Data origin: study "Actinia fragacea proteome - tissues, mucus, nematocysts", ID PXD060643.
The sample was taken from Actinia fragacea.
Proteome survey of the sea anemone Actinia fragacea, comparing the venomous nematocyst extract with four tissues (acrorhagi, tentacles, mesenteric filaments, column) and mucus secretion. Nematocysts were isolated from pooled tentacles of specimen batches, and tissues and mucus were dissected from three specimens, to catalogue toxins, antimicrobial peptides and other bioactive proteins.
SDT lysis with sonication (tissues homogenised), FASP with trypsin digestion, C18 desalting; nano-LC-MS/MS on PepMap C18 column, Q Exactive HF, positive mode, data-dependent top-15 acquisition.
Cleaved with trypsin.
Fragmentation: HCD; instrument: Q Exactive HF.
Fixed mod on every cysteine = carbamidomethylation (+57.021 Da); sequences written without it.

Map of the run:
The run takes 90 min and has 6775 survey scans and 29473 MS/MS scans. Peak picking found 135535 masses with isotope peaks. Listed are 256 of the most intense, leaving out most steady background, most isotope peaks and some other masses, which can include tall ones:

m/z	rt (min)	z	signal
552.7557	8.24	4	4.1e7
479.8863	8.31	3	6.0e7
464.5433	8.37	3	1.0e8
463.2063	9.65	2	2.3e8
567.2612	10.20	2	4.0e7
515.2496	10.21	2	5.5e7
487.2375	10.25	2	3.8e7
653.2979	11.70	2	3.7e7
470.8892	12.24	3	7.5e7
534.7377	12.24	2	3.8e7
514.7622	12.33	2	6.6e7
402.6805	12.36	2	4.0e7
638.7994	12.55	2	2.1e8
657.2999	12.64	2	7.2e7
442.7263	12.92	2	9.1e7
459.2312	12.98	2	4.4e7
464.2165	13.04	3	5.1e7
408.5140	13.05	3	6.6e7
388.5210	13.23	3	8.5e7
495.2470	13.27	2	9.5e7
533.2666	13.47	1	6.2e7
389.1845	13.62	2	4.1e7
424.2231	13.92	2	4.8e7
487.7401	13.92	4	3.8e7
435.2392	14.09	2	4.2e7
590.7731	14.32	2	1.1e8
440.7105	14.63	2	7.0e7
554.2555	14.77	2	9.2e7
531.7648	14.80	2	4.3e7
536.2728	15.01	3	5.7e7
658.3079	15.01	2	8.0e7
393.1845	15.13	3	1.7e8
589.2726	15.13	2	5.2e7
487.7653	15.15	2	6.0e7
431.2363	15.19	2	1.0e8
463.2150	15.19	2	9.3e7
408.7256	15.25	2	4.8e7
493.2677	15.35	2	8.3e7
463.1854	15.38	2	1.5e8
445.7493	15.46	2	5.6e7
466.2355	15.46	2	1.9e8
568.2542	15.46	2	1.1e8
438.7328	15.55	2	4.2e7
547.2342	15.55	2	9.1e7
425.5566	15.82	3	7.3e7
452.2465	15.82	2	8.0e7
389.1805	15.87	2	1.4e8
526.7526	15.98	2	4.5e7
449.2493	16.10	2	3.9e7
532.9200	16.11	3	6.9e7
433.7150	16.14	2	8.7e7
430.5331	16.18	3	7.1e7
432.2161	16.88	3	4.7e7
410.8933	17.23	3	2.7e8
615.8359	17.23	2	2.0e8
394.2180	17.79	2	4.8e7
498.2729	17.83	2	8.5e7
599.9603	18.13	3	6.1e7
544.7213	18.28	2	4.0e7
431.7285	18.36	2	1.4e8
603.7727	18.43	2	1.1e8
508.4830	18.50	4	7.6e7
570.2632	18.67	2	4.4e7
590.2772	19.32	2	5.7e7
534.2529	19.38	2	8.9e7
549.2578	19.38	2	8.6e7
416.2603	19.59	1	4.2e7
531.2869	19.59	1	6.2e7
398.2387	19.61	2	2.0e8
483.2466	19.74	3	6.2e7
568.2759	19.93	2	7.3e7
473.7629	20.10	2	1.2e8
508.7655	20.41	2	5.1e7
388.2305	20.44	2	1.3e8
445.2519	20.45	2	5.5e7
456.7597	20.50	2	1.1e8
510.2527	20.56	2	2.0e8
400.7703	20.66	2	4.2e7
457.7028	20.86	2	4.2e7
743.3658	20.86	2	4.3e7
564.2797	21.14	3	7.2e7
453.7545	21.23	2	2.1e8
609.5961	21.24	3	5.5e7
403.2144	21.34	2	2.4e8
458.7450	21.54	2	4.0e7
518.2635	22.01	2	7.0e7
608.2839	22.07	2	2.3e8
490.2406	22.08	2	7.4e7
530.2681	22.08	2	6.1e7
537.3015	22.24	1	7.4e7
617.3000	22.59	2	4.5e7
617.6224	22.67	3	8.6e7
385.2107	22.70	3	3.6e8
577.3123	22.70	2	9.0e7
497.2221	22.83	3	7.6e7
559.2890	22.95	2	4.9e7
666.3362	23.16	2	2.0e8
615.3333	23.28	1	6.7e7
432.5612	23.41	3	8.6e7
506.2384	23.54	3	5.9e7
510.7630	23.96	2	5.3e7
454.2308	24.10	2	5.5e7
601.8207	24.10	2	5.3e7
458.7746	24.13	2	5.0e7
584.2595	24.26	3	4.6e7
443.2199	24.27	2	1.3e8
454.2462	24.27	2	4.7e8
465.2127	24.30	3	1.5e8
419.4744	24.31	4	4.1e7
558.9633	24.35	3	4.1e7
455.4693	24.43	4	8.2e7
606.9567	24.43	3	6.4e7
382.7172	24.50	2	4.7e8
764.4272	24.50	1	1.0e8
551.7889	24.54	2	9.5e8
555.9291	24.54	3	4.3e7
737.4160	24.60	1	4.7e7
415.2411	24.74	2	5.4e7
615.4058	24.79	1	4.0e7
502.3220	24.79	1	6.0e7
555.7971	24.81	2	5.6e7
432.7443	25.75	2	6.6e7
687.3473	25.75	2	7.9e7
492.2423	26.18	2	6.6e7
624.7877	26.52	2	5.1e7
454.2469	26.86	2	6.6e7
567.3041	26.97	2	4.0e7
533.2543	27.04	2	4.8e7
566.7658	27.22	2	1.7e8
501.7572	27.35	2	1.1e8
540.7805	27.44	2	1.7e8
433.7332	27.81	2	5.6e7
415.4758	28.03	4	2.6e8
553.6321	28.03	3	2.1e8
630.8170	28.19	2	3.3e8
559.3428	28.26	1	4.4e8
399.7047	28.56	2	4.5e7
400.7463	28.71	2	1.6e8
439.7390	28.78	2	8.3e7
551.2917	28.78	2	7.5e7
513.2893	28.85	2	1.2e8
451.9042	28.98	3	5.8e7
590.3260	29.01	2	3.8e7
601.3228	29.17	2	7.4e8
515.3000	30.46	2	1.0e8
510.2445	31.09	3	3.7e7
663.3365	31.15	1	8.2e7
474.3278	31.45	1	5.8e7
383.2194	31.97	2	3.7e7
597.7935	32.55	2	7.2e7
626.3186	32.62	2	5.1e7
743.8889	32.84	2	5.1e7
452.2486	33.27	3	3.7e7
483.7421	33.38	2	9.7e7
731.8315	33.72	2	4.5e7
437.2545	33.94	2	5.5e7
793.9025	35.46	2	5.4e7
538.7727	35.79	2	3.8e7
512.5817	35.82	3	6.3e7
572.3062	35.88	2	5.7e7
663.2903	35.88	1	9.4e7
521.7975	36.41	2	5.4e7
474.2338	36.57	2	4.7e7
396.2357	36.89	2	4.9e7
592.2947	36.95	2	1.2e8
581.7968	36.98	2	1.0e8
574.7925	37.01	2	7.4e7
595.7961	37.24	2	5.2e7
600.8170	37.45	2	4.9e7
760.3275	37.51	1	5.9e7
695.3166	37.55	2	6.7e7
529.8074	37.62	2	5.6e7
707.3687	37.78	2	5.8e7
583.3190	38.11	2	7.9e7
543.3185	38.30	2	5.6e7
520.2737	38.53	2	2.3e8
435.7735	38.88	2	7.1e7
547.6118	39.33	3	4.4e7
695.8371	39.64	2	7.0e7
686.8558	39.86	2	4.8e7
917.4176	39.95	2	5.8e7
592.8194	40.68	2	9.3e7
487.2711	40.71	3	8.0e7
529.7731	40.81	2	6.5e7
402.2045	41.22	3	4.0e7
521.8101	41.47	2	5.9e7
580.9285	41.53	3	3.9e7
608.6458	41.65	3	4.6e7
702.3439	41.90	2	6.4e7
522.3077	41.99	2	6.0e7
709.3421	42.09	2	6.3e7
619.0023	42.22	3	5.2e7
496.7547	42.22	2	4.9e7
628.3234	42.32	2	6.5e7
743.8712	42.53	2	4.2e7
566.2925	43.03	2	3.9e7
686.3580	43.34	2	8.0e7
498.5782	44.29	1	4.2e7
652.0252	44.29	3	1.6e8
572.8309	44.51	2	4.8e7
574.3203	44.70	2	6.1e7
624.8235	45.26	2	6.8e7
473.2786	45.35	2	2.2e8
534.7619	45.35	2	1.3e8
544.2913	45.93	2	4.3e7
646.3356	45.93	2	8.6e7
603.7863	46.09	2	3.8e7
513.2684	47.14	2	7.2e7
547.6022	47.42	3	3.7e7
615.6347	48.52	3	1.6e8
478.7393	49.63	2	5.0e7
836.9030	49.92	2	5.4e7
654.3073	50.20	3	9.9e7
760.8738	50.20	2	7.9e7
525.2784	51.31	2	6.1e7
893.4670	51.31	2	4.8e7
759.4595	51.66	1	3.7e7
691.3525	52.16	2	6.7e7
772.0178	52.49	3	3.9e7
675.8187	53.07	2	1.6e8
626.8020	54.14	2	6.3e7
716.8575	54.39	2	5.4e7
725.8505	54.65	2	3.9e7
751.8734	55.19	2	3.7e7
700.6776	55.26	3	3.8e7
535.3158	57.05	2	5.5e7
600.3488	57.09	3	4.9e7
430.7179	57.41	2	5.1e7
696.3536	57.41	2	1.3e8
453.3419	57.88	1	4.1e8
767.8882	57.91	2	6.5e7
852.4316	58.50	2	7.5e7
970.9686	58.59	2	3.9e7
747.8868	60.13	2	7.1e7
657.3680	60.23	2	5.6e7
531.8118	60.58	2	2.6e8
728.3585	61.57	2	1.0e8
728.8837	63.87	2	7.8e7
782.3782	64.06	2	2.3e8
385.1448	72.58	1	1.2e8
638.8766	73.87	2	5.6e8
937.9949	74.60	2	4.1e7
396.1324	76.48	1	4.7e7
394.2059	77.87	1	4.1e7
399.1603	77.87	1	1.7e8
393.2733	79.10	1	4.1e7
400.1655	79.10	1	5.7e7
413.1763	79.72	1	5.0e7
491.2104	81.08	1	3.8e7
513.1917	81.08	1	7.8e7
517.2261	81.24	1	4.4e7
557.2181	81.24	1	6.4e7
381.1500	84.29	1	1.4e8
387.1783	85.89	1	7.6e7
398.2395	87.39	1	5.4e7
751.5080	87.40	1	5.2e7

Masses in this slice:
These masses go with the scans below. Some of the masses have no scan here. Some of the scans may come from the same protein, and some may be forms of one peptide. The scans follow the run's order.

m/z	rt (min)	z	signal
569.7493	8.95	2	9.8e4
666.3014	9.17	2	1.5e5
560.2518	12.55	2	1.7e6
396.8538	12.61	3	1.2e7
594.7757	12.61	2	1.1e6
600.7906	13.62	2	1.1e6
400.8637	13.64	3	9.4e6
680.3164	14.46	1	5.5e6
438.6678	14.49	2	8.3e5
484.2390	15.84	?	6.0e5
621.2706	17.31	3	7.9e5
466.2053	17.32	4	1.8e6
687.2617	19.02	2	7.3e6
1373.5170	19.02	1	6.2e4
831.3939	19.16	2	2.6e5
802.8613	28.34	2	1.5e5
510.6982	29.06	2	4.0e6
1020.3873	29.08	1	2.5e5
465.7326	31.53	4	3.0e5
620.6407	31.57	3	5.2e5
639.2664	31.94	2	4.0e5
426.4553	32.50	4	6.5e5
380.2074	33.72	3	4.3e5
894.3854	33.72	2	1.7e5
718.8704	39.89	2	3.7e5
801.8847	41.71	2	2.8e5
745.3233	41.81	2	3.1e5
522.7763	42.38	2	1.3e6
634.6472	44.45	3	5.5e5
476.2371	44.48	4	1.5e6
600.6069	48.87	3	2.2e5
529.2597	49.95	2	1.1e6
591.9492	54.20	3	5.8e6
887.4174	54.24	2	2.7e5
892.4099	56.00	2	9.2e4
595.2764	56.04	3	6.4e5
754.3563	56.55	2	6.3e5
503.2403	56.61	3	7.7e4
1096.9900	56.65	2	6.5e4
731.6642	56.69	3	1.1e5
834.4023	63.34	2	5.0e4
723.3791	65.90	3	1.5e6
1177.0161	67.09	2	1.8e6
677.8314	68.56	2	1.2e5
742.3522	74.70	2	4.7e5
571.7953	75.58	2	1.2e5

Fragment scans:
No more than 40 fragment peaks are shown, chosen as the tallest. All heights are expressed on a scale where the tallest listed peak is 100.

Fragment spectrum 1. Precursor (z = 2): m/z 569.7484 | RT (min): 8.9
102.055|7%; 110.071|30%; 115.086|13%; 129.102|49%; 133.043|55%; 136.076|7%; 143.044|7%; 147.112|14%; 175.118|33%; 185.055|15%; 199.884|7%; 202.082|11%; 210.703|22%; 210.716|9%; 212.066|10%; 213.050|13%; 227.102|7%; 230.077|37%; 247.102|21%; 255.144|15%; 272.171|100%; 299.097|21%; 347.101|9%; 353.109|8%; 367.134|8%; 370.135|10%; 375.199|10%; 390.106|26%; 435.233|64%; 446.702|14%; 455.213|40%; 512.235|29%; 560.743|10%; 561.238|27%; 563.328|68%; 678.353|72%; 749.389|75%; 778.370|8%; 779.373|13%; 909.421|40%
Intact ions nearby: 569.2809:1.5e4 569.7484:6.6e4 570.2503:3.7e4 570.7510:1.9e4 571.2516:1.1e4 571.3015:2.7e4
Leading candidate: DNCADKYPR (confidence 0.99)
From: Uncharacterized protein LOC116306328 (LOC116306328, A0A6P8IYH9, Actinia tenebrosa)
Peak assignments:
133.043: imm(C(cam))
136.076: imm(Y)
175.118: y1
202.082: a2
212.066: b2-H2O
213.050: b2-NH3
230.077: b2
255.144: y2-NH3
272.171: y2
347.101: int CAD
375.199: y6++
390.106: b3
435.233: y3
446.702: y7-NH3++
455.213: y7++
512.235: y8++
560.743: p-H2O++
561.238: p-NH3++
563.328: y4
678.353: y5
749.389: y6
909.421: y7

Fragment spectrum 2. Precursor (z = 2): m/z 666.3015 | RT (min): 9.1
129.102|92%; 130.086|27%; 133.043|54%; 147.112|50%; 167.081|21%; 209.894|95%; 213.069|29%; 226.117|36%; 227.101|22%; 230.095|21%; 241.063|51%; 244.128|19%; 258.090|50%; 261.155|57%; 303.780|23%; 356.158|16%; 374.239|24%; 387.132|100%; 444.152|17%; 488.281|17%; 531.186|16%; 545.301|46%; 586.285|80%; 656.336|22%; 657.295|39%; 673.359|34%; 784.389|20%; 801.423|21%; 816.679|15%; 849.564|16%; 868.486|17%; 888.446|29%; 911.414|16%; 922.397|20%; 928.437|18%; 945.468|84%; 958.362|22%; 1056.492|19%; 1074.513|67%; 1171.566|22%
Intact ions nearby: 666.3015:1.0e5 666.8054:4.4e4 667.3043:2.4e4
Leading candidate: CPEGSQQGNLNK (confidence 0.99)
From: Profilin (LOC116295971, A0A6P8HWP0, Actinia tenebrosa)
Peak assignments:
129.102: y1-H2O
130.086: y1-NH3
133.043: a1
147.112: y1
227.101: int PE
230.095: a2
244.128: y2-NH3
258.090: b2
261.155: y2
374.239: y3
387.132: b3
444.152: b4
488.281: y4
531.186: b5
545.301: y5
586.285: y11++
656.336: y6-NH3
657.295: p-H2O++
673.359: y6
784.389: y7-NH3
801.423: y7
888.446: y8
928.437: y9-NH3
945.468: y9
958.362: b9
1074.513: y10
1171.566: y11

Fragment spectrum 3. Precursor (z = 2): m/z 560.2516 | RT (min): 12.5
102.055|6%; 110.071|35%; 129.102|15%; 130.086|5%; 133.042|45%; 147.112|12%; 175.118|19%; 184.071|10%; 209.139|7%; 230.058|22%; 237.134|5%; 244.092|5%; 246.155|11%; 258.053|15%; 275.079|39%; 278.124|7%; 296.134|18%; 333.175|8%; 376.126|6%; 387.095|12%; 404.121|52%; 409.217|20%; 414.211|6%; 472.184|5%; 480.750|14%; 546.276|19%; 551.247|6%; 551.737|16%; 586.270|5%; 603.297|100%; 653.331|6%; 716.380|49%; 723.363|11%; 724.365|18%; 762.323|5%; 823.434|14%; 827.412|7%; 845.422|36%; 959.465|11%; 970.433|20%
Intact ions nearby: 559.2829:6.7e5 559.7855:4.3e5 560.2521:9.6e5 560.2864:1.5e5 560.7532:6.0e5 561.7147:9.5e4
Leading candidate: CNEIGHYAR (confidence 0.99)
From: Cellular nucleic acid-binding protein-like (LOC116305876, A0A6P8IX35, Actinia tenebrosa)
Peak assignments:
102.055: imm(E)
110.071: imm(H)
133.042: a1
175.118: y1
244.092: int NE
246.155: y2
258.053: b2-NH3
275.079: b2
376.126: a3
387.095: b3-NH3
404.121: b3
409.217: y3
414.211: y7-H2O++
546.276: y4
551.247: p-H2O++
551.737: p-NH3++
586.270: y5-NH3
603.297: y5
716.380: y6
827.412: y7-H2O
845.422: y7
959.465: y8

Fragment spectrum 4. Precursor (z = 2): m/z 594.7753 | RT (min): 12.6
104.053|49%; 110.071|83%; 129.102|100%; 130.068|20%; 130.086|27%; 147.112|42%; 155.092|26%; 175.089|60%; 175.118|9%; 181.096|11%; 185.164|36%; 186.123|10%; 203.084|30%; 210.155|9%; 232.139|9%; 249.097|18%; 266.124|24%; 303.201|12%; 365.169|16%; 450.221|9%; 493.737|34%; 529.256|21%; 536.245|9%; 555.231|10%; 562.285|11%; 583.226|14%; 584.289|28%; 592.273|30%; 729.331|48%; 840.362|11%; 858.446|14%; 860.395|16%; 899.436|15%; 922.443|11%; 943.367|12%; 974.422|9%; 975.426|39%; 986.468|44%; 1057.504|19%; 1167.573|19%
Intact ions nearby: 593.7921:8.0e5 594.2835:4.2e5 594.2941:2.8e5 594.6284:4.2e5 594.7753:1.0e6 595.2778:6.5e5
Leading candidate: MASGIHCEGVK (confidence 0.99)
From: Profilin (LOC116295971, A0A6P8HWP0, Actinia tenebrosa)
Peak assignments:
104.053: imm(M)
110.071: imm(H)
129.102: y1-H2O
130.086: y1-NH3
147.112: y1
175.089: a2
203.084: b2
303.201: y3
365.169: y6++
450.221: y8++
493.737: y9++
529.256: y10++
592.273: y5
729.331: y6
899.436: y8
943.367: b9
986.468: y9
1057.504: y10

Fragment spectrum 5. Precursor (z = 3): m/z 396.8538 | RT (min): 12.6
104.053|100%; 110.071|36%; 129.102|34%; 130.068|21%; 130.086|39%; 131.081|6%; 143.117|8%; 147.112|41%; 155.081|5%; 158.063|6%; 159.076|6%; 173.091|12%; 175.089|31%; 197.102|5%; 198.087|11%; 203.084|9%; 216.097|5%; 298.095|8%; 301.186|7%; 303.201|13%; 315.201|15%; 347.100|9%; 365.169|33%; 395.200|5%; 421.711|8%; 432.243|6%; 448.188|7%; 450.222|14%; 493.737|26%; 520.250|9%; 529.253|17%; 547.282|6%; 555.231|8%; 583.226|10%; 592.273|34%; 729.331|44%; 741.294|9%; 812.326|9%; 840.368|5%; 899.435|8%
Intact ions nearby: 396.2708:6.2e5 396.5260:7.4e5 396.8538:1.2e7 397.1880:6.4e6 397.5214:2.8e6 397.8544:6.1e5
Same neutral mass as scan 4, in a different charge state and at about the same time. The peaks in common include that scan's y3, y5, y6, y6++, y8, y8++, y9++ and y10++.
Leading candidate: MASGIHCEGVK (confidence 0.99)
From: Profilin (LOC116295971, A0A6P8HWP0, Actinia tenebrosa)
Peak assignments:
104.053: imm(M)
110.071: imm(H)
129.102: y1-H2O
130.086: y1-NH3
131.081: int AS-CO
147.112: y1
159.076: int AS
175.089: a2
198.087: int ASG-H2O
203.084: b2
216.097: int ASG
298.095: int HC
303.201: y3
347.100: int CEG
365.169: y6++
395.200: int SGIH
421.711: y7++
432.243: y4
450.222: y8++
493.737: y9++
520.250: y10-H2O++
529.253: y10++
592.273: y5
729.331: y6
899.435: y8

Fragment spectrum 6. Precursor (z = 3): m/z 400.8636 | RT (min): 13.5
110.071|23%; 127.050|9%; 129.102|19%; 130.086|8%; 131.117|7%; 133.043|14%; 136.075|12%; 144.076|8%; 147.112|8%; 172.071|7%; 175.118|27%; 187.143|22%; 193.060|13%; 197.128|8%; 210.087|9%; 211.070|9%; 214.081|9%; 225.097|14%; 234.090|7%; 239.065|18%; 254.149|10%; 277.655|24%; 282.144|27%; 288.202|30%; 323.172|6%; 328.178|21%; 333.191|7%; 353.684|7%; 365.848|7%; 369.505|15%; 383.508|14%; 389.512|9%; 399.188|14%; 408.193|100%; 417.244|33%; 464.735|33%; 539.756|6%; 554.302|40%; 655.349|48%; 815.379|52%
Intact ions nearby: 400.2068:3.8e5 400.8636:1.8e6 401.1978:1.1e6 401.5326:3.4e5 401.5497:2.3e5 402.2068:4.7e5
Leading candidate: NGTICTHELR (confidence 0.99)
From: Calmodulin-like isoform X1 (LOC116309065, A0A6P8J5S5, Actinia tenebrosa)
Peak assignments:
110.071: imm(H)
133.043: imm(C(cam))
144.076: a2
172.071: b2
175.118: y1
277.655: y4++
288.202: y2
328.178: y5++
399.188: y6-H2O++
408.193: y6++
417.244: y3
464.735: y7++
554.302: y4
655.349: y5
815.379: y6

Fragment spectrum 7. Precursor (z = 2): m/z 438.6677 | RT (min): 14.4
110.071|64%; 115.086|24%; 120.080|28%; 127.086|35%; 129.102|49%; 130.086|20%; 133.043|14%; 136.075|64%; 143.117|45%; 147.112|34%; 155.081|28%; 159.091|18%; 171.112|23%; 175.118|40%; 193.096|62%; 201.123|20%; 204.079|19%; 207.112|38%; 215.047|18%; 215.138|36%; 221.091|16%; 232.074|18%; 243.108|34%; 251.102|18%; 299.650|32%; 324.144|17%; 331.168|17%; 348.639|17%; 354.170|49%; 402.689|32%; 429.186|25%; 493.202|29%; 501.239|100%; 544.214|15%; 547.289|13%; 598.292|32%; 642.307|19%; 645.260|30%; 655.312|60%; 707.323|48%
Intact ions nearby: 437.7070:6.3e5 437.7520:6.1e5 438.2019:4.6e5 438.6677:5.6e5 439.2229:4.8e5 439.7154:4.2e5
Leading candidate: ACTDWHS (confidence 0.70)
From: Uncharacterized protein LOC116306328 (LOC116306328, A0A6P8IYH9, Actinia tenebrosa), if the peptide is right
Peak assignments:
110.071: imm(H)
133.043: imm(C(cam))
159.091: imm(W)
204.079: a2
232.074: b2
243.108: y2
429.186: y3
544.214: y4
645.260: y5

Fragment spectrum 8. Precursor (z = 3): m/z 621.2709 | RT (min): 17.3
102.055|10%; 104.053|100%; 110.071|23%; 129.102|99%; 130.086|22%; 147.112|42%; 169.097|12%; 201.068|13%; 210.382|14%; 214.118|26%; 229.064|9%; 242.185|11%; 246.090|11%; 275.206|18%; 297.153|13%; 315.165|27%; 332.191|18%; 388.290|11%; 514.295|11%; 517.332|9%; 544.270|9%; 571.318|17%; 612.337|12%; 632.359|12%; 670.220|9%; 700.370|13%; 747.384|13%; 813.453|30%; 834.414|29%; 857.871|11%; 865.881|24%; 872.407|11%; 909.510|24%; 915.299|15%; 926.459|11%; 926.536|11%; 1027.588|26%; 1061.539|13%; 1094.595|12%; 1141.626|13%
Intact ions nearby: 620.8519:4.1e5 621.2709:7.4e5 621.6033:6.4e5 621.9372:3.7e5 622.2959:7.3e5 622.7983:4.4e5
Leading candidate: MNECHENLSDDELKK (confidence 0.99)
From: Calmodulin-like isoform X1 (LOC116309065, A0A6P8J5S5, Actinia tenebrosa)
Peak assignments:
102.055: imm(E)
104.053: imm(M)
110.071: imm(H)
129.102: y1-H2O
130.086: y1-NH3
147.112: y1
229.064: b2-NH3
242.185: int LK
246.090: b2
275.206: y2
297.153: int NLS-H2O
315.165: int NLS
388.290: y3
517.332: y4
632.359: y5
747.384: y6
834.414: y7
865.881: y14++
915.299: b7
1061.539: y9

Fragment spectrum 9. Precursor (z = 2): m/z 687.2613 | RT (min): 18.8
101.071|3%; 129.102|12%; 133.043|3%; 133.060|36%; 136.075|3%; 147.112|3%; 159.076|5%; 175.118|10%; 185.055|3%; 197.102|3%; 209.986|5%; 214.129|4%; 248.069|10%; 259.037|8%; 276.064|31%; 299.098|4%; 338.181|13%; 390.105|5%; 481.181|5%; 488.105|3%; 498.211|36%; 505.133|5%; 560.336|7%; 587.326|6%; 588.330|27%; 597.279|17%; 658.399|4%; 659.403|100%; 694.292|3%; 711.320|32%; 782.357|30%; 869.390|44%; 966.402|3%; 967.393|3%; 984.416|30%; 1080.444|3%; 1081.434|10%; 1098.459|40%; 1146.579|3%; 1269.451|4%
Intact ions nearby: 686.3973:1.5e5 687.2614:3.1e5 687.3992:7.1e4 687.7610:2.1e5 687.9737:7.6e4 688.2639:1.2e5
Leading candidate: DCNDSANVCYR (confidence 0.99)
From: Cellular nucleic acid-binding protein-like (LOC116305876, A0A6P8IX35, Actinia tenebrosa)
Peak assignments:
133.043: imm(C(cam))
136.075: imm(Y)
159.076: int SA
175.118: y1
248.069: a2
276.064: b2
338.181: y2
390.105: b3
481.181: y3-NH3
488.105: b4-NH3
498.211: y3
505.133: b4
597.279: y4
694.292: y5-NH3
711.320: y5
782.357: y6
869.390: y7
966.402: y8-H2O
967.393: y8-NH3
984.416: y8
1080.444: y9-H2O
1081.434: y9-NH3
1098.459: y9

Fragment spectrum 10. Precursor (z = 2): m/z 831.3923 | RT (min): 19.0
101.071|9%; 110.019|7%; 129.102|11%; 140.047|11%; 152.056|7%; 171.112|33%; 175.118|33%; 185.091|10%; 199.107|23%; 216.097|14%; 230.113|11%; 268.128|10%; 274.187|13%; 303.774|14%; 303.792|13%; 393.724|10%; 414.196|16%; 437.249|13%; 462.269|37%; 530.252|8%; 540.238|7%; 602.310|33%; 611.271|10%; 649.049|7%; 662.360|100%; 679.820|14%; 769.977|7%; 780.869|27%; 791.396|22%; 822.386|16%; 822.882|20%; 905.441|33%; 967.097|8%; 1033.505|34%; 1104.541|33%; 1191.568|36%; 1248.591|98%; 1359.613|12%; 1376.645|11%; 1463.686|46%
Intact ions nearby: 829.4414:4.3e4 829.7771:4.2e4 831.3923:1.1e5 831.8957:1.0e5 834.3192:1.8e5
Leading candidate: TPSQGSAQNEPQYVR (confidence 0.75)
Peak assignments:
101.071: imm(Q)
171.112: a2
175.118: y1
185.091: int PS
199.107: b2
216.097: int SQ
268.128: b3-H2O
274.187: y2
414.196: b4
437.249: y3
540.238: b6-H2O
611.271: b7-H2O
662.360: y5
679.820: y12-H2O++
780.869: y14++
791.396: y6
822.386: p-H2O++
822.882: p-NH3++
905.441: y7
1033.505: y8
1104.541: y9
1191.568: y10
1248.591: y11
1359.613: y12-NH3
1376.645: y12
1463.686: y13

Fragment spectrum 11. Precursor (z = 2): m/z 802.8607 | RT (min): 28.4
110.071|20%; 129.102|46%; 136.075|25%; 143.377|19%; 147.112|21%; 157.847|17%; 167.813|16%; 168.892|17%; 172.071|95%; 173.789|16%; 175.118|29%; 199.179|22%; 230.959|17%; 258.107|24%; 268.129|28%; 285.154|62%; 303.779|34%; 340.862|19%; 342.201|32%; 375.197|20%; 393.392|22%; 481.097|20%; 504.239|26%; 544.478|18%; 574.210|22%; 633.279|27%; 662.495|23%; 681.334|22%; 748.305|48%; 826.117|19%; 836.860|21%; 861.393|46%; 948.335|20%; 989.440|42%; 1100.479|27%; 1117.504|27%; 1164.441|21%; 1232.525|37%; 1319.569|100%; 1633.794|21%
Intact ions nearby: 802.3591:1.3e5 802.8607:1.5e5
Leading candidate: NGLSDQQIDEEAER selected as M+1 (confidence 0.99)
From: ARF GTPase-activating protein GIT2-like (LOC116297786, A0A6P8I2B2, Actinia tenebrosa)
Peak assignments:
172.071: b2
175.118: y1
268.129: b3-NH3
285.154: b3
375.197: y3
504.239: y4
633.279: y5
748.305: y6
861.393: y7
989.440: y8
1100.479: b10
1117.504: y9
1232.525: y10
1319.569: y11

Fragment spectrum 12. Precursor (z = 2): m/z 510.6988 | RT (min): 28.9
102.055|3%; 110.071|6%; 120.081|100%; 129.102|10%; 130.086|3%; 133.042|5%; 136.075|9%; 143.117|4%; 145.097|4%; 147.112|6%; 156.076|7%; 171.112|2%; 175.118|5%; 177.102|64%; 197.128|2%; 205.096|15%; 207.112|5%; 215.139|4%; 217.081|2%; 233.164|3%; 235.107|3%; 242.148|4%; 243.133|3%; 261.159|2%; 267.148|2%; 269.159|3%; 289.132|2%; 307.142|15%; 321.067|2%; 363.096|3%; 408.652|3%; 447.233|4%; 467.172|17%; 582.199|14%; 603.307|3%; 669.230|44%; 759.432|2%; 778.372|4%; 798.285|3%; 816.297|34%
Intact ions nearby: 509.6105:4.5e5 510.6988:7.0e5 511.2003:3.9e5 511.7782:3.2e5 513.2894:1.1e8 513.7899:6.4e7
Leading candidate: GFFSDCCK (confidence 0.99)
From: Delta-actitoxin-Aeq2a-like (LOC116287014, A0A6P8H9T6, Actinia tenebrosa)
Peak assignments:
120.081: imm(F)
129.102: y1-H2O
130.086: y1-NH3
133.042: imm(C(cam))
147.112: y1
177.102: a2
205.096: b2
207.112: int FS-CO
235.107: int FS
289.132: y2-H2O
307.142: y2
321.067: int CC
363.096: int SDC
408.652: y6++
467.172: y3
582.199: y4
669.230: y5
798.285: y6-H2O
816.297: y6

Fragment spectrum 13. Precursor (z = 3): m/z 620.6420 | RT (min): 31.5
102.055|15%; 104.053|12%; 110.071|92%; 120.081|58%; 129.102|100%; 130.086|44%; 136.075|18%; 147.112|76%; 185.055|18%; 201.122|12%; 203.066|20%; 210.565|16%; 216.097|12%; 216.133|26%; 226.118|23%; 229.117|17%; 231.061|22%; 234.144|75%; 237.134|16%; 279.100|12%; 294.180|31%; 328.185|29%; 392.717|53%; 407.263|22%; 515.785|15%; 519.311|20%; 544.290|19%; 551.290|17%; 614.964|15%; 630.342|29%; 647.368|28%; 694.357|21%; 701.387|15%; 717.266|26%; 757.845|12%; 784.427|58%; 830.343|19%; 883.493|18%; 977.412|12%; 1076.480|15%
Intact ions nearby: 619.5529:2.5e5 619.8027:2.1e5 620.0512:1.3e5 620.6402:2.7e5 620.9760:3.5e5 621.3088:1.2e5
Leading candidate: DDNKEDIFVHQTAISK (confidence 0.99)
From: Y-box-binding protein 1-like (LOC116302651, A0A6P8IMT1, Actinia tenebrosa)
Peak assignments:
102.055: imm(E)
110.071: imm(H)
120.081: imm(F)
129.102: y1-H2O
130.086: y1-NH3
147.112: y1
201.122: y4-NH3++
203.066: a2
216.133: y2-H2O
229.117: int DI
231.061: b2
234.144: y2
237.134: int VH
392.717: y7++
515.785: y9++
519.311: y5
614.964: p-NH3+++
630.342: y6-NH3
647.368: y6
694.357: y12++
717.266: b6
784.427: y7
830.343: b7
883.493: y8
977.412: b8
1076.480: b9

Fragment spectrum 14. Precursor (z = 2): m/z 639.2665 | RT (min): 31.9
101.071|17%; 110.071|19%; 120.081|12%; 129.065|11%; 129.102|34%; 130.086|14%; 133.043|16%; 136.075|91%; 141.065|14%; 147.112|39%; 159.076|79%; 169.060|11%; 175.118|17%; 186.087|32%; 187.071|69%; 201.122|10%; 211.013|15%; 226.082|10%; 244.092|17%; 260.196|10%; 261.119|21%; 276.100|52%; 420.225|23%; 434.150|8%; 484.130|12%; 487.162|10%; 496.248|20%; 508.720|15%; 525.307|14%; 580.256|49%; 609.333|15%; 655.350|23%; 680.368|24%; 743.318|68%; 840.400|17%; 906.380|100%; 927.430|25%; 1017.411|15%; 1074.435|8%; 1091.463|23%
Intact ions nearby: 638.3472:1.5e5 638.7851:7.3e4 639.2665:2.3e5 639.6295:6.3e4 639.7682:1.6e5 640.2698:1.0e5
Leading candidate: DAGQYYCCIK (confidence 0.99)
From: Uncharacterized protein LOC116290776 (LOC116290776, A0A6P8HM64, Actinia tenebrosa)
Peak assignments:
101.071: imm(Q)
129.065: int AG
129.102: y1-H2O
130.086: y1-NH3
133.043: imm(C(cam))
136.075: imm(Y)
147.112: y1
159.076: a2
169.060: b2-H2O
186.087: int GQ
187.071: b2
226.082: b3-H2O
244.092: b3
260.196: y2
420.225: y3
434.150: int CCI
484.130: int YCC
487.162: int YYC
580.256: y4
743.318: y5
906.380: y6
1017.411: y7-NH3
1074.435: y8-NH3
1091.463: y8

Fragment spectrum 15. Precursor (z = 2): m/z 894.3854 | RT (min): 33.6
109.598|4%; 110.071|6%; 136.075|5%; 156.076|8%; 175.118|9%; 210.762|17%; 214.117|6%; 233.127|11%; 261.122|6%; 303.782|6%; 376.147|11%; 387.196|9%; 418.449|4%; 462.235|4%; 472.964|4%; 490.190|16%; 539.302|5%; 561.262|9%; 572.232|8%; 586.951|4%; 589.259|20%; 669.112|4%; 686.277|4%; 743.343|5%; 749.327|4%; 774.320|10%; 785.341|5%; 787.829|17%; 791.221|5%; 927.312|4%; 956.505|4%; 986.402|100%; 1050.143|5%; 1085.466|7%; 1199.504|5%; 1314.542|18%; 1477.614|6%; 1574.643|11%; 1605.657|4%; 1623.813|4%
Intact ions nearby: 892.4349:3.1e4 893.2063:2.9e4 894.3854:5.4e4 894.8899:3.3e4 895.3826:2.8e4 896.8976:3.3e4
Leading candidate: VNPYDNVPDEEEPDR (confidence 0.99)
From: ARF GTPase-activating protein GIT2-like (LOC116297786, A0A6P8I2B2, Actinia tenebrosa)
Peak assignments:
136.075: imm(Y)
175.118: y1
214.117: b2
233.127: int PY-CO
261.122: int PY
376.147: int PYD
387.196: y3
490.190: int NPYD
561.262: a5
572.232: b5-NH3
589.259: b5
686.277: b6-NH3
774.320: y6
785.341: b7-NH3
787.829: y13++
986.402: y8
1085.466: y9
1199.504: y10
1314.542: y11
1477.614: y12
1574.643: y13

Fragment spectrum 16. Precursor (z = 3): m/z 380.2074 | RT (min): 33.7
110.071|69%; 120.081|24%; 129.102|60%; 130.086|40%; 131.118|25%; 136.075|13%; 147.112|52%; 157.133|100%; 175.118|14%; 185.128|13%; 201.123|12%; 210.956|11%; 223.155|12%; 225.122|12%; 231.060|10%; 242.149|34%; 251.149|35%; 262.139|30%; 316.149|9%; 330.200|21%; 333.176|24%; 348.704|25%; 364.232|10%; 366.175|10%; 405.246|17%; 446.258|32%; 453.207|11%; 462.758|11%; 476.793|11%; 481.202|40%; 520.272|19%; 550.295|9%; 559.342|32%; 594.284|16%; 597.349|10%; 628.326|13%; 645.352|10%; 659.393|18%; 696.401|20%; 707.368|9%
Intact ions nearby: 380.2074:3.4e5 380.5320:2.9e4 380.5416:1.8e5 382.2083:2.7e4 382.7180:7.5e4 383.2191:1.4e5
Leading candidate: VDDLHILADK (confidence 0.99)
From: CCR4-NOT transcription complex subunit 3 (LOC116302054, A0A6P8IJM8, Actinia tenebrosa)
Peak assignments:
110.071: imm(H)
129.102: y1-H2O
130.086: y1-NH3
147.112: y1
157.133: int LA-CO
185.128: int LA
223.155: int LH-CO
231.060: int DD
251.149: int LH
262.139: y2
316.149: y3-NH3
333.176: y3
348.704: y6++
364.232: int LHI
366.175: int DLH
405.246: y7++
446.258: y4
462.758: y8++
481.202: int DDLH
520.272: y9++
559.342: y5
696.401: y6

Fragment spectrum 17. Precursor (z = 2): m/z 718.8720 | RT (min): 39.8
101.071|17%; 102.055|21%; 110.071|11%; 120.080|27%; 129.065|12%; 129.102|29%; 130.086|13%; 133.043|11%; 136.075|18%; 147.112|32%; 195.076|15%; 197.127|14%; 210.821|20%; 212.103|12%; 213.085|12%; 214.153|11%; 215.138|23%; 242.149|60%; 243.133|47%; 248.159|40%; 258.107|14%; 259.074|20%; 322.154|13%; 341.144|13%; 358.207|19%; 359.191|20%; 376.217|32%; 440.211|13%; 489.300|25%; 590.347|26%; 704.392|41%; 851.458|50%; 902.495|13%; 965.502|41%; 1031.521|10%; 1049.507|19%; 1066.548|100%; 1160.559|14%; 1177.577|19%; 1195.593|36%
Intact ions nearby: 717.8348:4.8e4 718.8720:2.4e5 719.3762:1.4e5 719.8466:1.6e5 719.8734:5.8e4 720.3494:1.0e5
Leading candidate: GALETNFNTLQTK (confidence 0.99)
From: Alpha-actinin-1-like (LOC116297027, A0A6P8HXB0, Actinia tenebrosa)
Peak assignments:
101.071: a2
102.055: imm(E)
120.080: imm(F)
129.065: b2
129.102: y1-H2O
130.086: y1-NH3
147.112: y1
197.127: int TL-H2O
214.153: a3
215.138: int TL
242.149: b3
243.133: int LE
248.159: y2
358.207: y3-H2O
359.191: y3-NH3
376.217: y3
489.300: y4
590.347: y5
704.392: y6
851.458: y7
965.502: y8
1066.548: y9
1177.577: y10-H2O
1195.593: y10

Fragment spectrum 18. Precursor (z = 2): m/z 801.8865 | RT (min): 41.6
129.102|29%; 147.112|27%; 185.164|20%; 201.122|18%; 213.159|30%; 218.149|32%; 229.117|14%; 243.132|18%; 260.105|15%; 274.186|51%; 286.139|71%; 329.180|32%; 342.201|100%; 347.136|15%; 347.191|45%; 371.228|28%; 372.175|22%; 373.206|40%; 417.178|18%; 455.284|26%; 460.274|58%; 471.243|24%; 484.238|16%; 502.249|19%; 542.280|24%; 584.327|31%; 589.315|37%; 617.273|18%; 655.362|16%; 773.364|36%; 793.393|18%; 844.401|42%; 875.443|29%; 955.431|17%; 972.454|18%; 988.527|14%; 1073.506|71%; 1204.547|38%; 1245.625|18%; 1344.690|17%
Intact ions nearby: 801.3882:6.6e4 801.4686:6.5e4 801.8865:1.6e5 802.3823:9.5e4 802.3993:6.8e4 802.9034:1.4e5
Leading candidate: IGDLMTQAGVDEPEK (confidence 0.99)
From: Heat shock factor-binding protein 1 (LOC116299072, A0A6P8ICN9, Actinia tenebrosa)
Peak assignments:
129.102: y1-H2O
147.112: y1
286.139: b3
373.206: y3
417.178: int GDLM
484.238: y4-H2O
502.249: y4
617.273: y5
773.364: y7
844.401: y8
955.431: y9-NH3
972.454: y9
1073.506: y10
1204.547: y11

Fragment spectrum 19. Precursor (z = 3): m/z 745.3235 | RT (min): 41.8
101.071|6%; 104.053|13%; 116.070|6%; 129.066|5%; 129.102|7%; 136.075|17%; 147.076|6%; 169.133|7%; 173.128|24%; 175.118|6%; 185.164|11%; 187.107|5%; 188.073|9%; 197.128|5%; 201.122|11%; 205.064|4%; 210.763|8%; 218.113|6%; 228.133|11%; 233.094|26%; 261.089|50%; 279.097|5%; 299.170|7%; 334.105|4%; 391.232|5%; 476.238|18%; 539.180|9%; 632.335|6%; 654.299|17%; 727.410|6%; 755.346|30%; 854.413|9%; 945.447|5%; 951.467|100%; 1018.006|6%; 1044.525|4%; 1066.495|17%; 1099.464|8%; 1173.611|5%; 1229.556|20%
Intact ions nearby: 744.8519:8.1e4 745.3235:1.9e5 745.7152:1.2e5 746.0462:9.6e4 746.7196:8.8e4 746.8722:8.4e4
Leading candidate: not identified

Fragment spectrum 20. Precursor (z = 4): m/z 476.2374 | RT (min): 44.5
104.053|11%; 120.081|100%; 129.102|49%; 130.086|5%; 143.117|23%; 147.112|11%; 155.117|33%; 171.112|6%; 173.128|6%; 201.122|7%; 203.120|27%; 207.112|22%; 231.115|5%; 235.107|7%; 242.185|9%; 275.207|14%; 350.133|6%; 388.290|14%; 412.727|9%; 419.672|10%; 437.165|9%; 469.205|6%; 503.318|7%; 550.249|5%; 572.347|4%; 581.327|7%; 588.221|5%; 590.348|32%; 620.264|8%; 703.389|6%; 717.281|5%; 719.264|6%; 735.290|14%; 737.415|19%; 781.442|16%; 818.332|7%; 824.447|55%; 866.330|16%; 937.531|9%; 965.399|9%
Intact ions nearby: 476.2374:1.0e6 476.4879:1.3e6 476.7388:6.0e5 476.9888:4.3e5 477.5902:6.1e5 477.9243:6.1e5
Leading candidate: VMDKDGDGFISFSDLKK (confidence 0.99)
From: Calmodulin-like isoform X1 (LOC116309065, A0A6P8J5S5, Actinia tenebrosa)
Peak assignments:
104.053: imm(M)
120.081: imm(F)
129.102: y1-H2O
130.086: y1-NH3
147.112: y1
173.128: int IS-CO
201.122: int IS
203.120: a2
207.112: int SF-CO
231.115: b2
235.107: int SF
242.185: int LK
275.207: y2
350.133: int FSD
388.290: y3
412.727: y7++
437.165: int SFSD
503.318: y4
590.348: y5
737.415: y6
818.332: b8
824.447: y7
937.531: y8
965.399: b9

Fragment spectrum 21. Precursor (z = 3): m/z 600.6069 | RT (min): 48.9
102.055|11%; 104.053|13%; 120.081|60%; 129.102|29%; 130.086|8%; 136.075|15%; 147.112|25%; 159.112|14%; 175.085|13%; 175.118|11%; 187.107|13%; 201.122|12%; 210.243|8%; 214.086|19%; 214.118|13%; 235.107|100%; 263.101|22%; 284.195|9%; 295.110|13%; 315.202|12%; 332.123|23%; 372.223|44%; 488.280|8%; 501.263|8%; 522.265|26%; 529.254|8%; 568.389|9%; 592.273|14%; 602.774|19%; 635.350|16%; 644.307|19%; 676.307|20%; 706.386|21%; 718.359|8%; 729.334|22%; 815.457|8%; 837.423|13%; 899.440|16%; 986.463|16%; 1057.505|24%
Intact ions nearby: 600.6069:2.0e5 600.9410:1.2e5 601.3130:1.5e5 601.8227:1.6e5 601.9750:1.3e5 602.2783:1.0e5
Against scan 5, the neutral mass is about 611.26 Da heavier. Shared peaks include scan 5's y1, y5, y6, y8 and y10++.
Leading candidate: DFSVFM[Oxidation]ASGIHCEGVK (confidence 0.99)
From: Profilin (LOC116295971, A0A6P8HWP0, Actinia tenebrosa)
Peak assignments:
102.055: imm(E)
104.053: imm(M)
120.081: imm(F)
129.102: y1-H2O
130.086: y1-NH3
147.112: y1
159.112: int SV-CO
187.107: int SV
235.107: a2
263.101: b2
295.110: int FM[Oxidation]
332.123: b3-H2O
529.254: y10++
592.273: y5
602.774: y11++
644.307: y12-CH4SO++
676.307: y12++
729.334: y6
899.440: y8
986.463: y9
1057.505: y10

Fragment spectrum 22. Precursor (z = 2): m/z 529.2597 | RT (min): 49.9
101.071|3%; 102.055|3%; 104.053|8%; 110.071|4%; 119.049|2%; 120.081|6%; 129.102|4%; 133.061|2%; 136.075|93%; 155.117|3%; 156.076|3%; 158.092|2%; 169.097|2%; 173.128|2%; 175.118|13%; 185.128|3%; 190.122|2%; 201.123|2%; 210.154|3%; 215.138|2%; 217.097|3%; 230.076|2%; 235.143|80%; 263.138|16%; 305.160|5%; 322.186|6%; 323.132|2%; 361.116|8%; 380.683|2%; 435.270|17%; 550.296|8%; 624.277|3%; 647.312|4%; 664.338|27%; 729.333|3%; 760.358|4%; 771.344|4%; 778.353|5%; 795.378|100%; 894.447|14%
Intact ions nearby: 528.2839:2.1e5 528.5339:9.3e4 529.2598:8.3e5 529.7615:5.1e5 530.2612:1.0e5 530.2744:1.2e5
Leading candidate: YVMNDIFR (confidence 0.99)
From: Nuclear transport factor 2 (LOC116304746, A0A6P8IWP2, Actinia tenebrosa)
Peak assignments:
104.053: imm(M)
120.081: imm(F)
136.075: imm(Y)
158.092: y1-NH3
175.118: y1
230.076: int ND
235.143: a2
263.138: b2
305.160: y2-NH3
322.186: y2
361.116: int MND
435.270: y3
550.296: y4
647.312: y5-NH3
664.338: y5
778.353: y6-NH3
795.378: y6
894.447: y7

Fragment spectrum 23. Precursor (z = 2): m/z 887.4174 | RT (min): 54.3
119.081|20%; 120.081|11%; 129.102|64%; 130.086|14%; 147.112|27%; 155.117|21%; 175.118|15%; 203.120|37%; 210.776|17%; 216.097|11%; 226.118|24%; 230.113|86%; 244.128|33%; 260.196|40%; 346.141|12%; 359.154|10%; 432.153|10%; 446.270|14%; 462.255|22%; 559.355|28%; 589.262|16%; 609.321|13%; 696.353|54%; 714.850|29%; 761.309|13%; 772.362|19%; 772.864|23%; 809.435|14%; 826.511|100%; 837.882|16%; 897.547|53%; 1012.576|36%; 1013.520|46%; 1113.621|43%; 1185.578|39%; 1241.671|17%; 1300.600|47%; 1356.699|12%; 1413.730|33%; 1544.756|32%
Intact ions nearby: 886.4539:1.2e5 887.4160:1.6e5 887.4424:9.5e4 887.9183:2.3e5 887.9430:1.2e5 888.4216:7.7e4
Against scan 20, this peptide measures about 128.10 Da lighter. Shared peaks include that scan's y1. Shifted by that mass: that scan's y3 to 260.196 (y2 here), y5 to 462.255 (y4 here), y6 to 609.321 (y5 here), y7 to 696.353 (y6 here), y8 to 809.435 (y7 here).
Leading candidate: VMDKDGDGFISFSDLK (confidence 0.99)
From: Calmodulin-like isoform X1 (LOC116309065, A0A6P8J5S5, Actinia tenebrosa)
Peak assignments:
120.081: imm(F)
129.102: y1-H2O
130.086: y1-NH3
147.112: y1
203.120: a2
244.128: int DK
260.196: y2
346.141: b3
359.154: int DKD
462.255: y4
589.262: b5
609.321: y5
696.353: y6
714.850: y13++
761.309: b7
772.362: y14++
772.864: y14++ isotope
809.435: y7
837.882: y15++
1013.520: y9
1185.578: y11
1300.600: y12

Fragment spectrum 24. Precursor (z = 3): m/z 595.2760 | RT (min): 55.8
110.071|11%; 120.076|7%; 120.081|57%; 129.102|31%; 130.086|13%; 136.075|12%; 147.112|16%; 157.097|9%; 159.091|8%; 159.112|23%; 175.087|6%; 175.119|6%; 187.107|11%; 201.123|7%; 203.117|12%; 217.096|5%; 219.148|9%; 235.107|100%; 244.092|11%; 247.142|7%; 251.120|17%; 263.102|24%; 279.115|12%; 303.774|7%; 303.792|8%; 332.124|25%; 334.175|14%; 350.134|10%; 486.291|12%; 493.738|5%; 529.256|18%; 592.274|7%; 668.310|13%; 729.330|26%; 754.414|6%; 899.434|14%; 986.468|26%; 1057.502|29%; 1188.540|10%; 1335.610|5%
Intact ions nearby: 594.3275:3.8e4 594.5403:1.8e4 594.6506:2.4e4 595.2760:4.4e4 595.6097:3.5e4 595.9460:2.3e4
Compared with scan 21, the neutral mass is about 15.99 Da lighter. Shared peaks include that scan's b2, y1, y5, y6, y8, y9, y10 and y10++. Moved by the same mass, divided by the ion's charge: scan 21's y12++ to 668.310.
Leading candidate: DFSVFMASGIHCEGVK (confidence 0.99)
From: Profilin (LOC116295971, A0A6P8HWP0, Actinia tenebrosa)
Peak assignments:
110.071: imm(H)
120.081: imm(F)
129.102: y1-H2O
130.086: y1-NH3
147.112: y1
157.097: int GV
159.112: int SV-CO
187.107: int SV
219.148: int VF-CO
235.107: a2
247.142: int VF
251.120: int FM-CO
263.102: b2
279.115: int FM
332.124: b3-H2O
334.175: int FSV
350.134: b3
493.738: y9++
529.256: y10++
592.274: y5
668.310: y12++
729.330: y6
899.434: y8
986.468: y9
1057.502: y10
1188.540: y11
1335.610: y12

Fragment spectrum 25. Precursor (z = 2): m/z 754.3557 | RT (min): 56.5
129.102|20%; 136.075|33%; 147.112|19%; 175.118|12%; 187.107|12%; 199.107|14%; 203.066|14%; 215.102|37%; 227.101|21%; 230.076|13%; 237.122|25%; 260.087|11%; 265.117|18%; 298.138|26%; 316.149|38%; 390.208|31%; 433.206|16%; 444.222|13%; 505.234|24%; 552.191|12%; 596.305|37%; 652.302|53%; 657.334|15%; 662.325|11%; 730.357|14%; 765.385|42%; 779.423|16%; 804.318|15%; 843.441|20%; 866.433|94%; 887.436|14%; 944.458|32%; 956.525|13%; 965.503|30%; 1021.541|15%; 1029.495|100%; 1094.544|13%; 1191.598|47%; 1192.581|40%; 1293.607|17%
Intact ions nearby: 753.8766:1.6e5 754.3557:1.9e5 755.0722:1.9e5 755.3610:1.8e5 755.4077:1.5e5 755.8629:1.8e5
Leading candidate: VDTYYTLFDTNR (confidence 0.99)
From: Nuclear transport factor 2 (LOC116304746, A0A6P8IWP2, Actinia tenebrosa)
Peak assignments:
136.075: imm(Y)
175.118: y1
187.107: a2
215.102: b2
237.122: int TY-CO
265.117: int TY
298.138: b3-H2O
316.149: b3
390.208: y3
505.234: y4
652.302: y5
765.385: y6
866.433: y7
1029.495: y8
1293.607: y10

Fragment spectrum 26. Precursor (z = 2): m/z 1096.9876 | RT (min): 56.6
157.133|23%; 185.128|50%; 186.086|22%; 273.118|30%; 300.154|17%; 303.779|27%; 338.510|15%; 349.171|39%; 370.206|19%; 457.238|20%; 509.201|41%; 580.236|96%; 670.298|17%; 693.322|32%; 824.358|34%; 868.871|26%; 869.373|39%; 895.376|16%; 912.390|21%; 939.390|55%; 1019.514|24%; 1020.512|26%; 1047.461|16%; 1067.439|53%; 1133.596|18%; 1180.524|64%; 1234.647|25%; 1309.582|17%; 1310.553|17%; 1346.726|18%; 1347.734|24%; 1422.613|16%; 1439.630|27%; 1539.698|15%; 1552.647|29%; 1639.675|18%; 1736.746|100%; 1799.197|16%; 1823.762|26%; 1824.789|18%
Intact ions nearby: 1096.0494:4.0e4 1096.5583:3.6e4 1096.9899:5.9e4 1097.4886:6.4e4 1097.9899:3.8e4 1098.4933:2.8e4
Leading candidate: ALGQSPSDQEIQDMIACSDK (confidence 0.99)
From: Calmodulin-like isoform X1 (LOC116309065, A0A6P8J5S5, Actinia tenebrosa)
Peak assignments:
157.133: a2
185.128: b2
186.086: int GQ
273.118: int GQS
349.171: y3
370.206: b4
457.238: b5
509.201: y4
580.236: y5
670.298: int PSDQEI
693.322: y6
824.358: y7
868.871: y15++
869.373: y15++ isotope
912.390: y16++
939.390: y8
1067.439: y9
1180.524: y10
1309.582: y11
1552.647: y13
1639.675: y14
1736.746: y15
1823.762: y16

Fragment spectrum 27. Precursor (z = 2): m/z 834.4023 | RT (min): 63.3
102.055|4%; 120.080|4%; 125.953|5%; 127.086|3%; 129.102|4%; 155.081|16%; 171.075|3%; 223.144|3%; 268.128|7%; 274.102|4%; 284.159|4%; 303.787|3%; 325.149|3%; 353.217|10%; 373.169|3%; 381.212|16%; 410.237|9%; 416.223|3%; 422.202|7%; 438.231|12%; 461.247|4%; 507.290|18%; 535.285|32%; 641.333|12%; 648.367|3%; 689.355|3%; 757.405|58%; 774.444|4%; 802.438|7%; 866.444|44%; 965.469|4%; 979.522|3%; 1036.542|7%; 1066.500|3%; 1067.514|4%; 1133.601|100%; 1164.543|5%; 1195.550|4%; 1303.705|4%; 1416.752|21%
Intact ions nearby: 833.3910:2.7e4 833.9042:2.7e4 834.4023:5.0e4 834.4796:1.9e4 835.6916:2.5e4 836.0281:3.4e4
Leading candidate: VSEGVETFEDIWQK selected as M+1 (confidence 0.90)
From: CCR4-NOT transcription complex subunit 3 (LOC116302054, A0A6P8IJM8, Actinia tenebrosa)
Peak assignments:
102.055: imm(E)
120.080: imm(F)
129.102: y1-H2O
373.169: b4
461.247: y3
689.355: y5
965.469: y7
1066.500: y8
1195.550: y9

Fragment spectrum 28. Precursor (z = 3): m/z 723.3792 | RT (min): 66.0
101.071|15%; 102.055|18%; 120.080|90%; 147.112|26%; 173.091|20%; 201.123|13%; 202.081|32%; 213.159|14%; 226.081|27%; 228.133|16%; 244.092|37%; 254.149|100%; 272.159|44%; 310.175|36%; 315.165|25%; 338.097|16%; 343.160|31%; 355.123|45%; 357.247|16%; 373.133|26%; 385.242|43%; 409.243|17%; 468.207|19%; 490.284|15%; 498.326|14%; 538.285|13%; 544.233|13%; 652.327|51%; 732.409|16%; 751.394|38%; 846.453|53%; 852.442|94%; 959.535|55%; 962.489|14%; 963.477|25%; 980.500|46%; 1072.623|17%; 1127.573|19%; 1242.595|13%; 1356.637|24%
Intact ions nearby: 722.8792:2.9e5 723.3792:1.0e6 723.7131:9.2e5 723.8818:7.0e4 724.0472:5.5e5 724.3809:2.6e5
Leading candidate: TTVLLGNINDFQTVNEVYK (confidence 0.75)
Peak assignments:
101.071: imm(Q)
102.055: imm(E)
120.080: imm(F)
147.112: y1
201.123: int TV
213.159: int VL
226.081: int NE-H2O
228.133: int NI
244.092: int NE
310.175: y2
315.165: int TVN
343.160: int IND
409.243: y3
538.285: y4
652.327: y5
751.394: y6
852.442: y7
962.489: y8-H2O
963.477: y8-NH3
980.500: y8
1127.573: y9
1242.595: y10
1356.637: y11

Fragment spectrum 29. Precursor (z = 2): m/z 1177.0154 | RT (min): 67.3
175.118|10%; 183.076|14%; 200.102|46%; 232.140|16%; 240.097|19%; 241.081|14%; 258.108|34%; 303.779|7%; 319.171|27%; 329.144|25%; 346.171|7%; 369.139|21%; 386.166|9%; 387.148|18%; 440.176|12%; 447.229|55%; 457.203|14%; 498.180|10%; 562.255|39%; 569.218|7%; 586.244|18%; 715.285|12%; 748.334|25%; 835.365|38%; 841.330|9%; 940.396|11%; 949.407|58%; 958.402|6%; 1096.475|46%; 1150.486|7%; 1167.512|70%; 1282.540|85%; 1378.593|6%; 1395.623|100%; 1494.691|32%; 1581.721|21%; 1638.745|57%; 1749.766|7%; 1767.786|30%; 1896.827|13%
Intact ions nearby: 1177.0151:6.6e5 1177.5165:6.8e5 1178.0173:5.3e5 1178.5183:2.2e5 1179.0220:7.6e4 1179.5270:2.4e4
Leading candidate: not identified

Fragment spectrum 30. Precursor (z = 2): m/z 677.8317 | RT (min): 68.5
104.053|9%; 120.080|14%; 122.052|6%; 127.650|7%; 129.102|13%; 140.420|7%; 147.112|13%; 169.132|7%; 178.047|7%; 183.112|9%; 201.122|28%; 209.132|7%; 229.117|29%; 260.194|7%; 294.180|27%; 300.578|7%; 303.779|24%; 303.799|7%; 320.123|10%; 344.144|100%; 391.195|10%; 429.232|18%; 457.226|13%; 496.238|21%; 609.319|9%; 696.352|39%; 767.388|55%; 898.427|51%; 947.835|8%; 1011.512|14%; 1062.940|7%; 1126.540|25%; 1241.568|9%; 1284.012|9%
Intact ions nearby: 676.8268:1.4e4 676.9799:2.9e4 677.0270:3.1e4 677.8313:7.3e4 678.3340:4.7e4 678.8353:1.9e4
Leading candidate: LDDLMASLSDFK (confidence 0.99)
From: Paxillin-like isoform X1 (LOC116305734, A0A6P8J055, Actinia tenebrosa)
Peak assignments:
104.053: imm(M)
120.080: imm(F)
129.102: y1-H2O
147.112: y1
201.122: a2
229.117: b2
294.180: y2
344.144: b3
391.195: y3-H2O
429.232: a4
457.226: b4
496.238: y4
609.319: y5
696.352: y6
767.388: y7
898.427: y8
1011.512: y9
1126.540: y10
1241.568: y11

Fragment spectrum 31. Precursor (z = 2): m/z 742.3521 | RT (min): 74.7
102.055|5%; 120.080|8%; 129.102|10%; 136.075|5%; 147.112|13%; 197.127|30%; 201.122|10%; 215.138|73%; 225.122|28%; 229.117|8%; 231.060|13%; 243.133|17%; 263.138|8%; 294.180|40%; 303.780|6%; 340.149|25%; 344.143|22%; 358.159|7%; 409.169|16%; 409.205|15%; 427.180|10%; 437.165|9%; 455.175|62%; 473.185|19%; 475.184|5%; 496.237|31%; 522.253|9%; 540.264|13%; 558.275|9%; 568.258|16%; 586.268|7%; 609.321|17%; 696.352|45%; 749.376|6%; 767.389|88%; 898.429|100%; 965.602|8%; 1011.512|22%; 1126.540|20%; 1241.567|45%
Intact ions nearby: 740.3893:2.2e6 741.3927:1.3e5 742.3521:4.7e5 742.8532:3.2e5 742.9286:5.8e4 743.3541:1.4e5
Against scan 30, this peptide measures about 129.04 Da heavier. Shared peaks include scan 30's y4, y5, y6, y7, y8, y9, y10 and y11. Shifted by that mass: that scan's b2 to 358.159 (b3 here), b3 to 473.185 (b4 here), b4 to 586.268 (b5 here).
Leading candidate: ELDDLMASLSDFK (confidence 0.99)
From: Paxillin-like isoform X1 (LOC116305734, A0A6P8J055, Actinia tenebrosa)
Peak assignments:
102.055: a1
120.080: imm(F)
129.102: y1-H2O
147.112: y1
201.122: int SL
215.138: a2
225.122: b2-H2O
229.117: int LD
231.060: int DD
243.133: b2
294.180: y2
340.149: b3-H2O
344.143: int LDD
358.159: b3
409.205: y3
455.175: b4-H2O
473.185: b4
475.184: int DDLM
496.237: y4
558.275: a5
568.258: b5-H2O
586.268: b5
609.321: y5
696.352: y6
749.376: y7-H2O
767.389: y7
898.429: y8
1011.512: y9
1126.540: y10
1241.567: y11

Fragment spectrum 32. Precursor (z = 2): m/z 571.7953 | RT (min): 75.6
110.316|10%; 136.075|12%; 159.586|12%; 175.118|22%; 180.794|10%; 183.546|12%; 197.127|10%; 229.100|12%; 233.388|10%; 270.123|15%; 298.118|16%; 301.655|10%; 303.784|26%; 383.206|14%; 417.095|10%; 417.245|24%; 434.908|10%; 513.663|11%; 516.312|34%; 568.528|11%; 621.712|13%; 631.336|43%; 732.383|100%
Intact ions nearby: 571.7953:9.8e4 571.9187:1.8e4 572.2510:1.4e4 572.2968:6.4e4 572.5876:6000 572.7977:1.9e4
Leading candidate: [Gln->pyro-Glu]-QWITDVLER (confidence 0.99)
From: CCR4-NOT transcription complex subunit 3 (LOC116302054, A0A6P8IJM8, Actinia tenebrosa)
Peak assignments:
175.118: y1
270.123: a2
298.118: b2
383.206: a3
417.245: y3
516.312: y4
631.336: y5
732.383: y6

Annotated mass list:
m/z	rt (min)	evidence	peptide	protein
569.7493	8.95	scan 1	DNCADKYPR	Uncharacterized protein LOC116306328 (A0A6P8IYH9)
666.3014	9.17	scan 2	CPEGSQQGNLNK	Profilin (A0A6P8HWP0)
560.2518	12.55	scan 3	CNEIGHYAR	Cellular nucleic acid-binding protein-like (A0A6P8IX35)
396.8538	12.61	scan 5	MASGIHCEGVK	Profilin (A0A6P8HWP0)
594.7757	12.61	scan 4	MASGIHCEGVK	Profilin (A0A6P8HWP0)
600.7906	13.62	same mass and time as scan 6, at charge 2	NGTICTHELR	Calmodulin-like isoform X1 (A0A6P8J5S5)
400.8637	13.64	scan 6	NGTICTHELR	Calmodulin-like isoform X1 (A0A6P8J5S5)
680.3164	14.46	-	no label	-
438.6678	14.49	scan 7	ACTDWHS (uncertain)	Uncharacterized protein LOC116306328 (A0A6P8IYH9), if the peptide is right
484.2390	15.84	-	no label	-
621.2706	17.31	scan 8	MNECHENLSDDELKK	Calmodulin-like isoform X1 (A0A6P8J5S5)
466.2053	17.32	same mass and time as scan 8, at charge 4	MNECHENLSDDELKK	Calmodulin-like isoform X1 (A0A6P8J5S5)
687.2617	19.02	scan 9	DCNDSANVCYR	Cellular nucleic acid-binding protein-like (A0A6P8IX35)
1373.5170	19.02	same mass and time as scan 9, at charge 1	DCNDSANVCYR	Cellular nucleic acid-binding protein-like (A0A6P8IX35)
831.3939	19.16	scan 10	TPSQGSAQNEPQYVR (uncertain)	-
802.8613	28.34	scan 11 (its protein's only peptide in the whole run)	NGLSDQQIDEEAER selected as M+1	ARF GTPase-activating protein GIT2-like (A0A6P8I2B2) (rests on one peptide)
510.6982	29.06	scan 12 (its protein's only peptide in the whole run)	GFFSDCCK	Delta-actitoxin-Aeq2a-like (A0A6P8H9T6) (rests on one peptide)
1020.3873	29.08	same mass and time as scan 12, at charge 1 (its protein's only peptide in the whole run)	GFFSDCCK	Delta-actitoxin-Aeq2a-like (A0A6P8H9T6) (rests on one peptide)
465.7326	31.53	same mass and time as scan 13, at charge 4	DDNKEDIFVHQTAISK	Y-box-binding protein 1-like (A0A6P8IMT1)
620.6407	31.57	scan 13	DDNKEDIFVHQTAISK	Y-box-binding protein 1-like (A0A6P8IMT1)
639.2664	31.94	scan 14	DAGQYYCCIK	Uncharacterized protein LOC116290776 (A0A6P8HM64)
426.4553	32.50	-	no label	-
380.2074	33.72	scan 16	VDDLHILADK	CCR4-NOT transcription complex subunit 3 (A0A6P8IJM8)
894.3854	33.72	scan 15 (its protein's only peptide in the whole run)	VNPYDNVPDEEEPDR	ARF GTPase-activating protein GIT2-like (A0A6P8I2B2) (rests on one peptide)
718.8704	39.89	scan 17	GALETNFNTLQTK	Alpha-actinin-1-like (A0A6P8HXB0)
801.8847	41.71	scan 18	IGDLMTQAGVDEPEK	Heat shock factor-binding protein 1 (A0A6P8ICN9)
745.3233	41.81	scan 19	no label	-
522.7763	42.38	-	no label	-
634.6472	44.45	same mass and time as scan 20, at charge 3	VMDKDGDGFISFSDLKK	Calmodulin-like isoform X1 (A0A6P8J5S5)
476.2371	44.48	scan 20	VMDKDGDGFISFSDLKK	Calmodulin-like isoform X1 (A0A6P8J5S5)
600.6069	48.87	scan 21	DFSVFM[Oxidation]ASGIHCEGVK	Profilin (A0A6P8HWP0)
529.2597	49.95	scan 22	YVMNDIFR	Nuclear transport factor 2 (A0A6P8IWP2)
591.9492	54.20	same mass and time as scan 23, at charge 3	VMDKDGDGFISFSDLK	Calmodulin-like isoform X1 (A0A6P8J5S5)
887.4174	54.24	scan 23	VMDKDGDGFISFSDLK	Calmodulin-like isoform X1 (A0A6P8J5S5)
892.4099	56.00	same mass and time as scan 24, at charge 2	DFSVFMASGIHCEGVK	Profilin (A0A6P8HWP0)
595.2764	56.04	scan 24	DFSVFMASGIHCEGVK	Profilin (A0A6P8HWP0)
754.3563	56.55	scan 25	VDTYYTLFDTNR	Nuclear transport factor 2 (A0A6P8IWP2)
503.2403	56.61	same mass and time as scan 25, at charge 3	VDTYYTLFDTNR	Nuclear transport factor 2 (A0A6P8IWP2)
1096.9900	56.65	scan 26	ALGQSPSDQEIQDMIACSDK	Calmodulin-like isoform X1 (A0A6P8J5S5)
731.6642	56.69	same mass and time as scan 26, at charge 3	ALGQSPSDQEIQDMIACSDK	Calmodulin-like isoform X1 (A0A6P8J5S5)
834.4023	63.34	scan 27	VSEGVETFEDIWQK selected as M+1	CCR4-NOT transcription complex subunit 3 (A0A6P8IJM8)
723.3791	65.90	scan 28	TTVLLGNINDFQTVNEVYK (uncertain)	-
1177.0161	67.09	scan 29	no label	-
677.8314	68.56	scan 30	LDDLMASLSDFK	Paxillin-like isoform X1 (A0A6P8J055)
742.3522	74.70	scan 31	ELDDLMASLSDFK	Paxillin-like isoform X1 (A0A6P8J055)
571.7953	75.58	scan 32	[Gln->pyro-Glu]-QWITDVLER	CCR4-NOT transcription complex subunit 3 (A0A6P8IJM8)

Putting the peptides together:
- Scans 2, 4, 5, 21 and 24: 3 peptides of Profilin (LOC116295971, A0A6P8HWP0, Actinia tenebrosa). These scans cover residues 64-79 and 115-126 of its 140 residues.
- Scans 3 and 9: 2 peptides of Cellular nucleic acid-binding protein-like (LOC116305876, A0A6P8IX35, Actinia tenebrosa). These scans cover residues 150-160 and 186-194 of its 224 residues.
- Scans 6, 8, 20, 23 and 26: 5 peptides of Calmodulin-like isoform X1 (LOC116309065, A0A6P8J5S5, Actinia tenebrosa). These scans cover residues 62-71, 76-95, 127-143 and 145-159 of its 185 residues.
- Scans 11 and 15: 2 peptides of ARF GTPase-activating protein GIT2-like (LOC116297786, A0A6P8I2B2, Actinia tenebrosa). These scans cover residues 571-585 and 594-607 of its 741 residues.
- Scans 16, 27 and 32: 3 peptides of CCR4-NOT transcription complex subunit 3 (LOC116302054, A0A6P8IJM8, Actinia tenebrosa). These scans cover residues 18-31, 126-134 and 166-175 of its 827 residues.
- Scans 22 and 25: 2 peptides of Nuclear transport factor 2 (LOC116304746, A0A6P8IWP2, Actinia tenebrosa). These scans cover residues 13-24 and 114-121 of its 127 residues.
- Scans 30 and 31: 2 peptides of Paxillin-like isoform X1 (LOC116305734, A0A6P8J055, Actinia tenebrosa). These scans cover residues 194-206 of its 502 residues.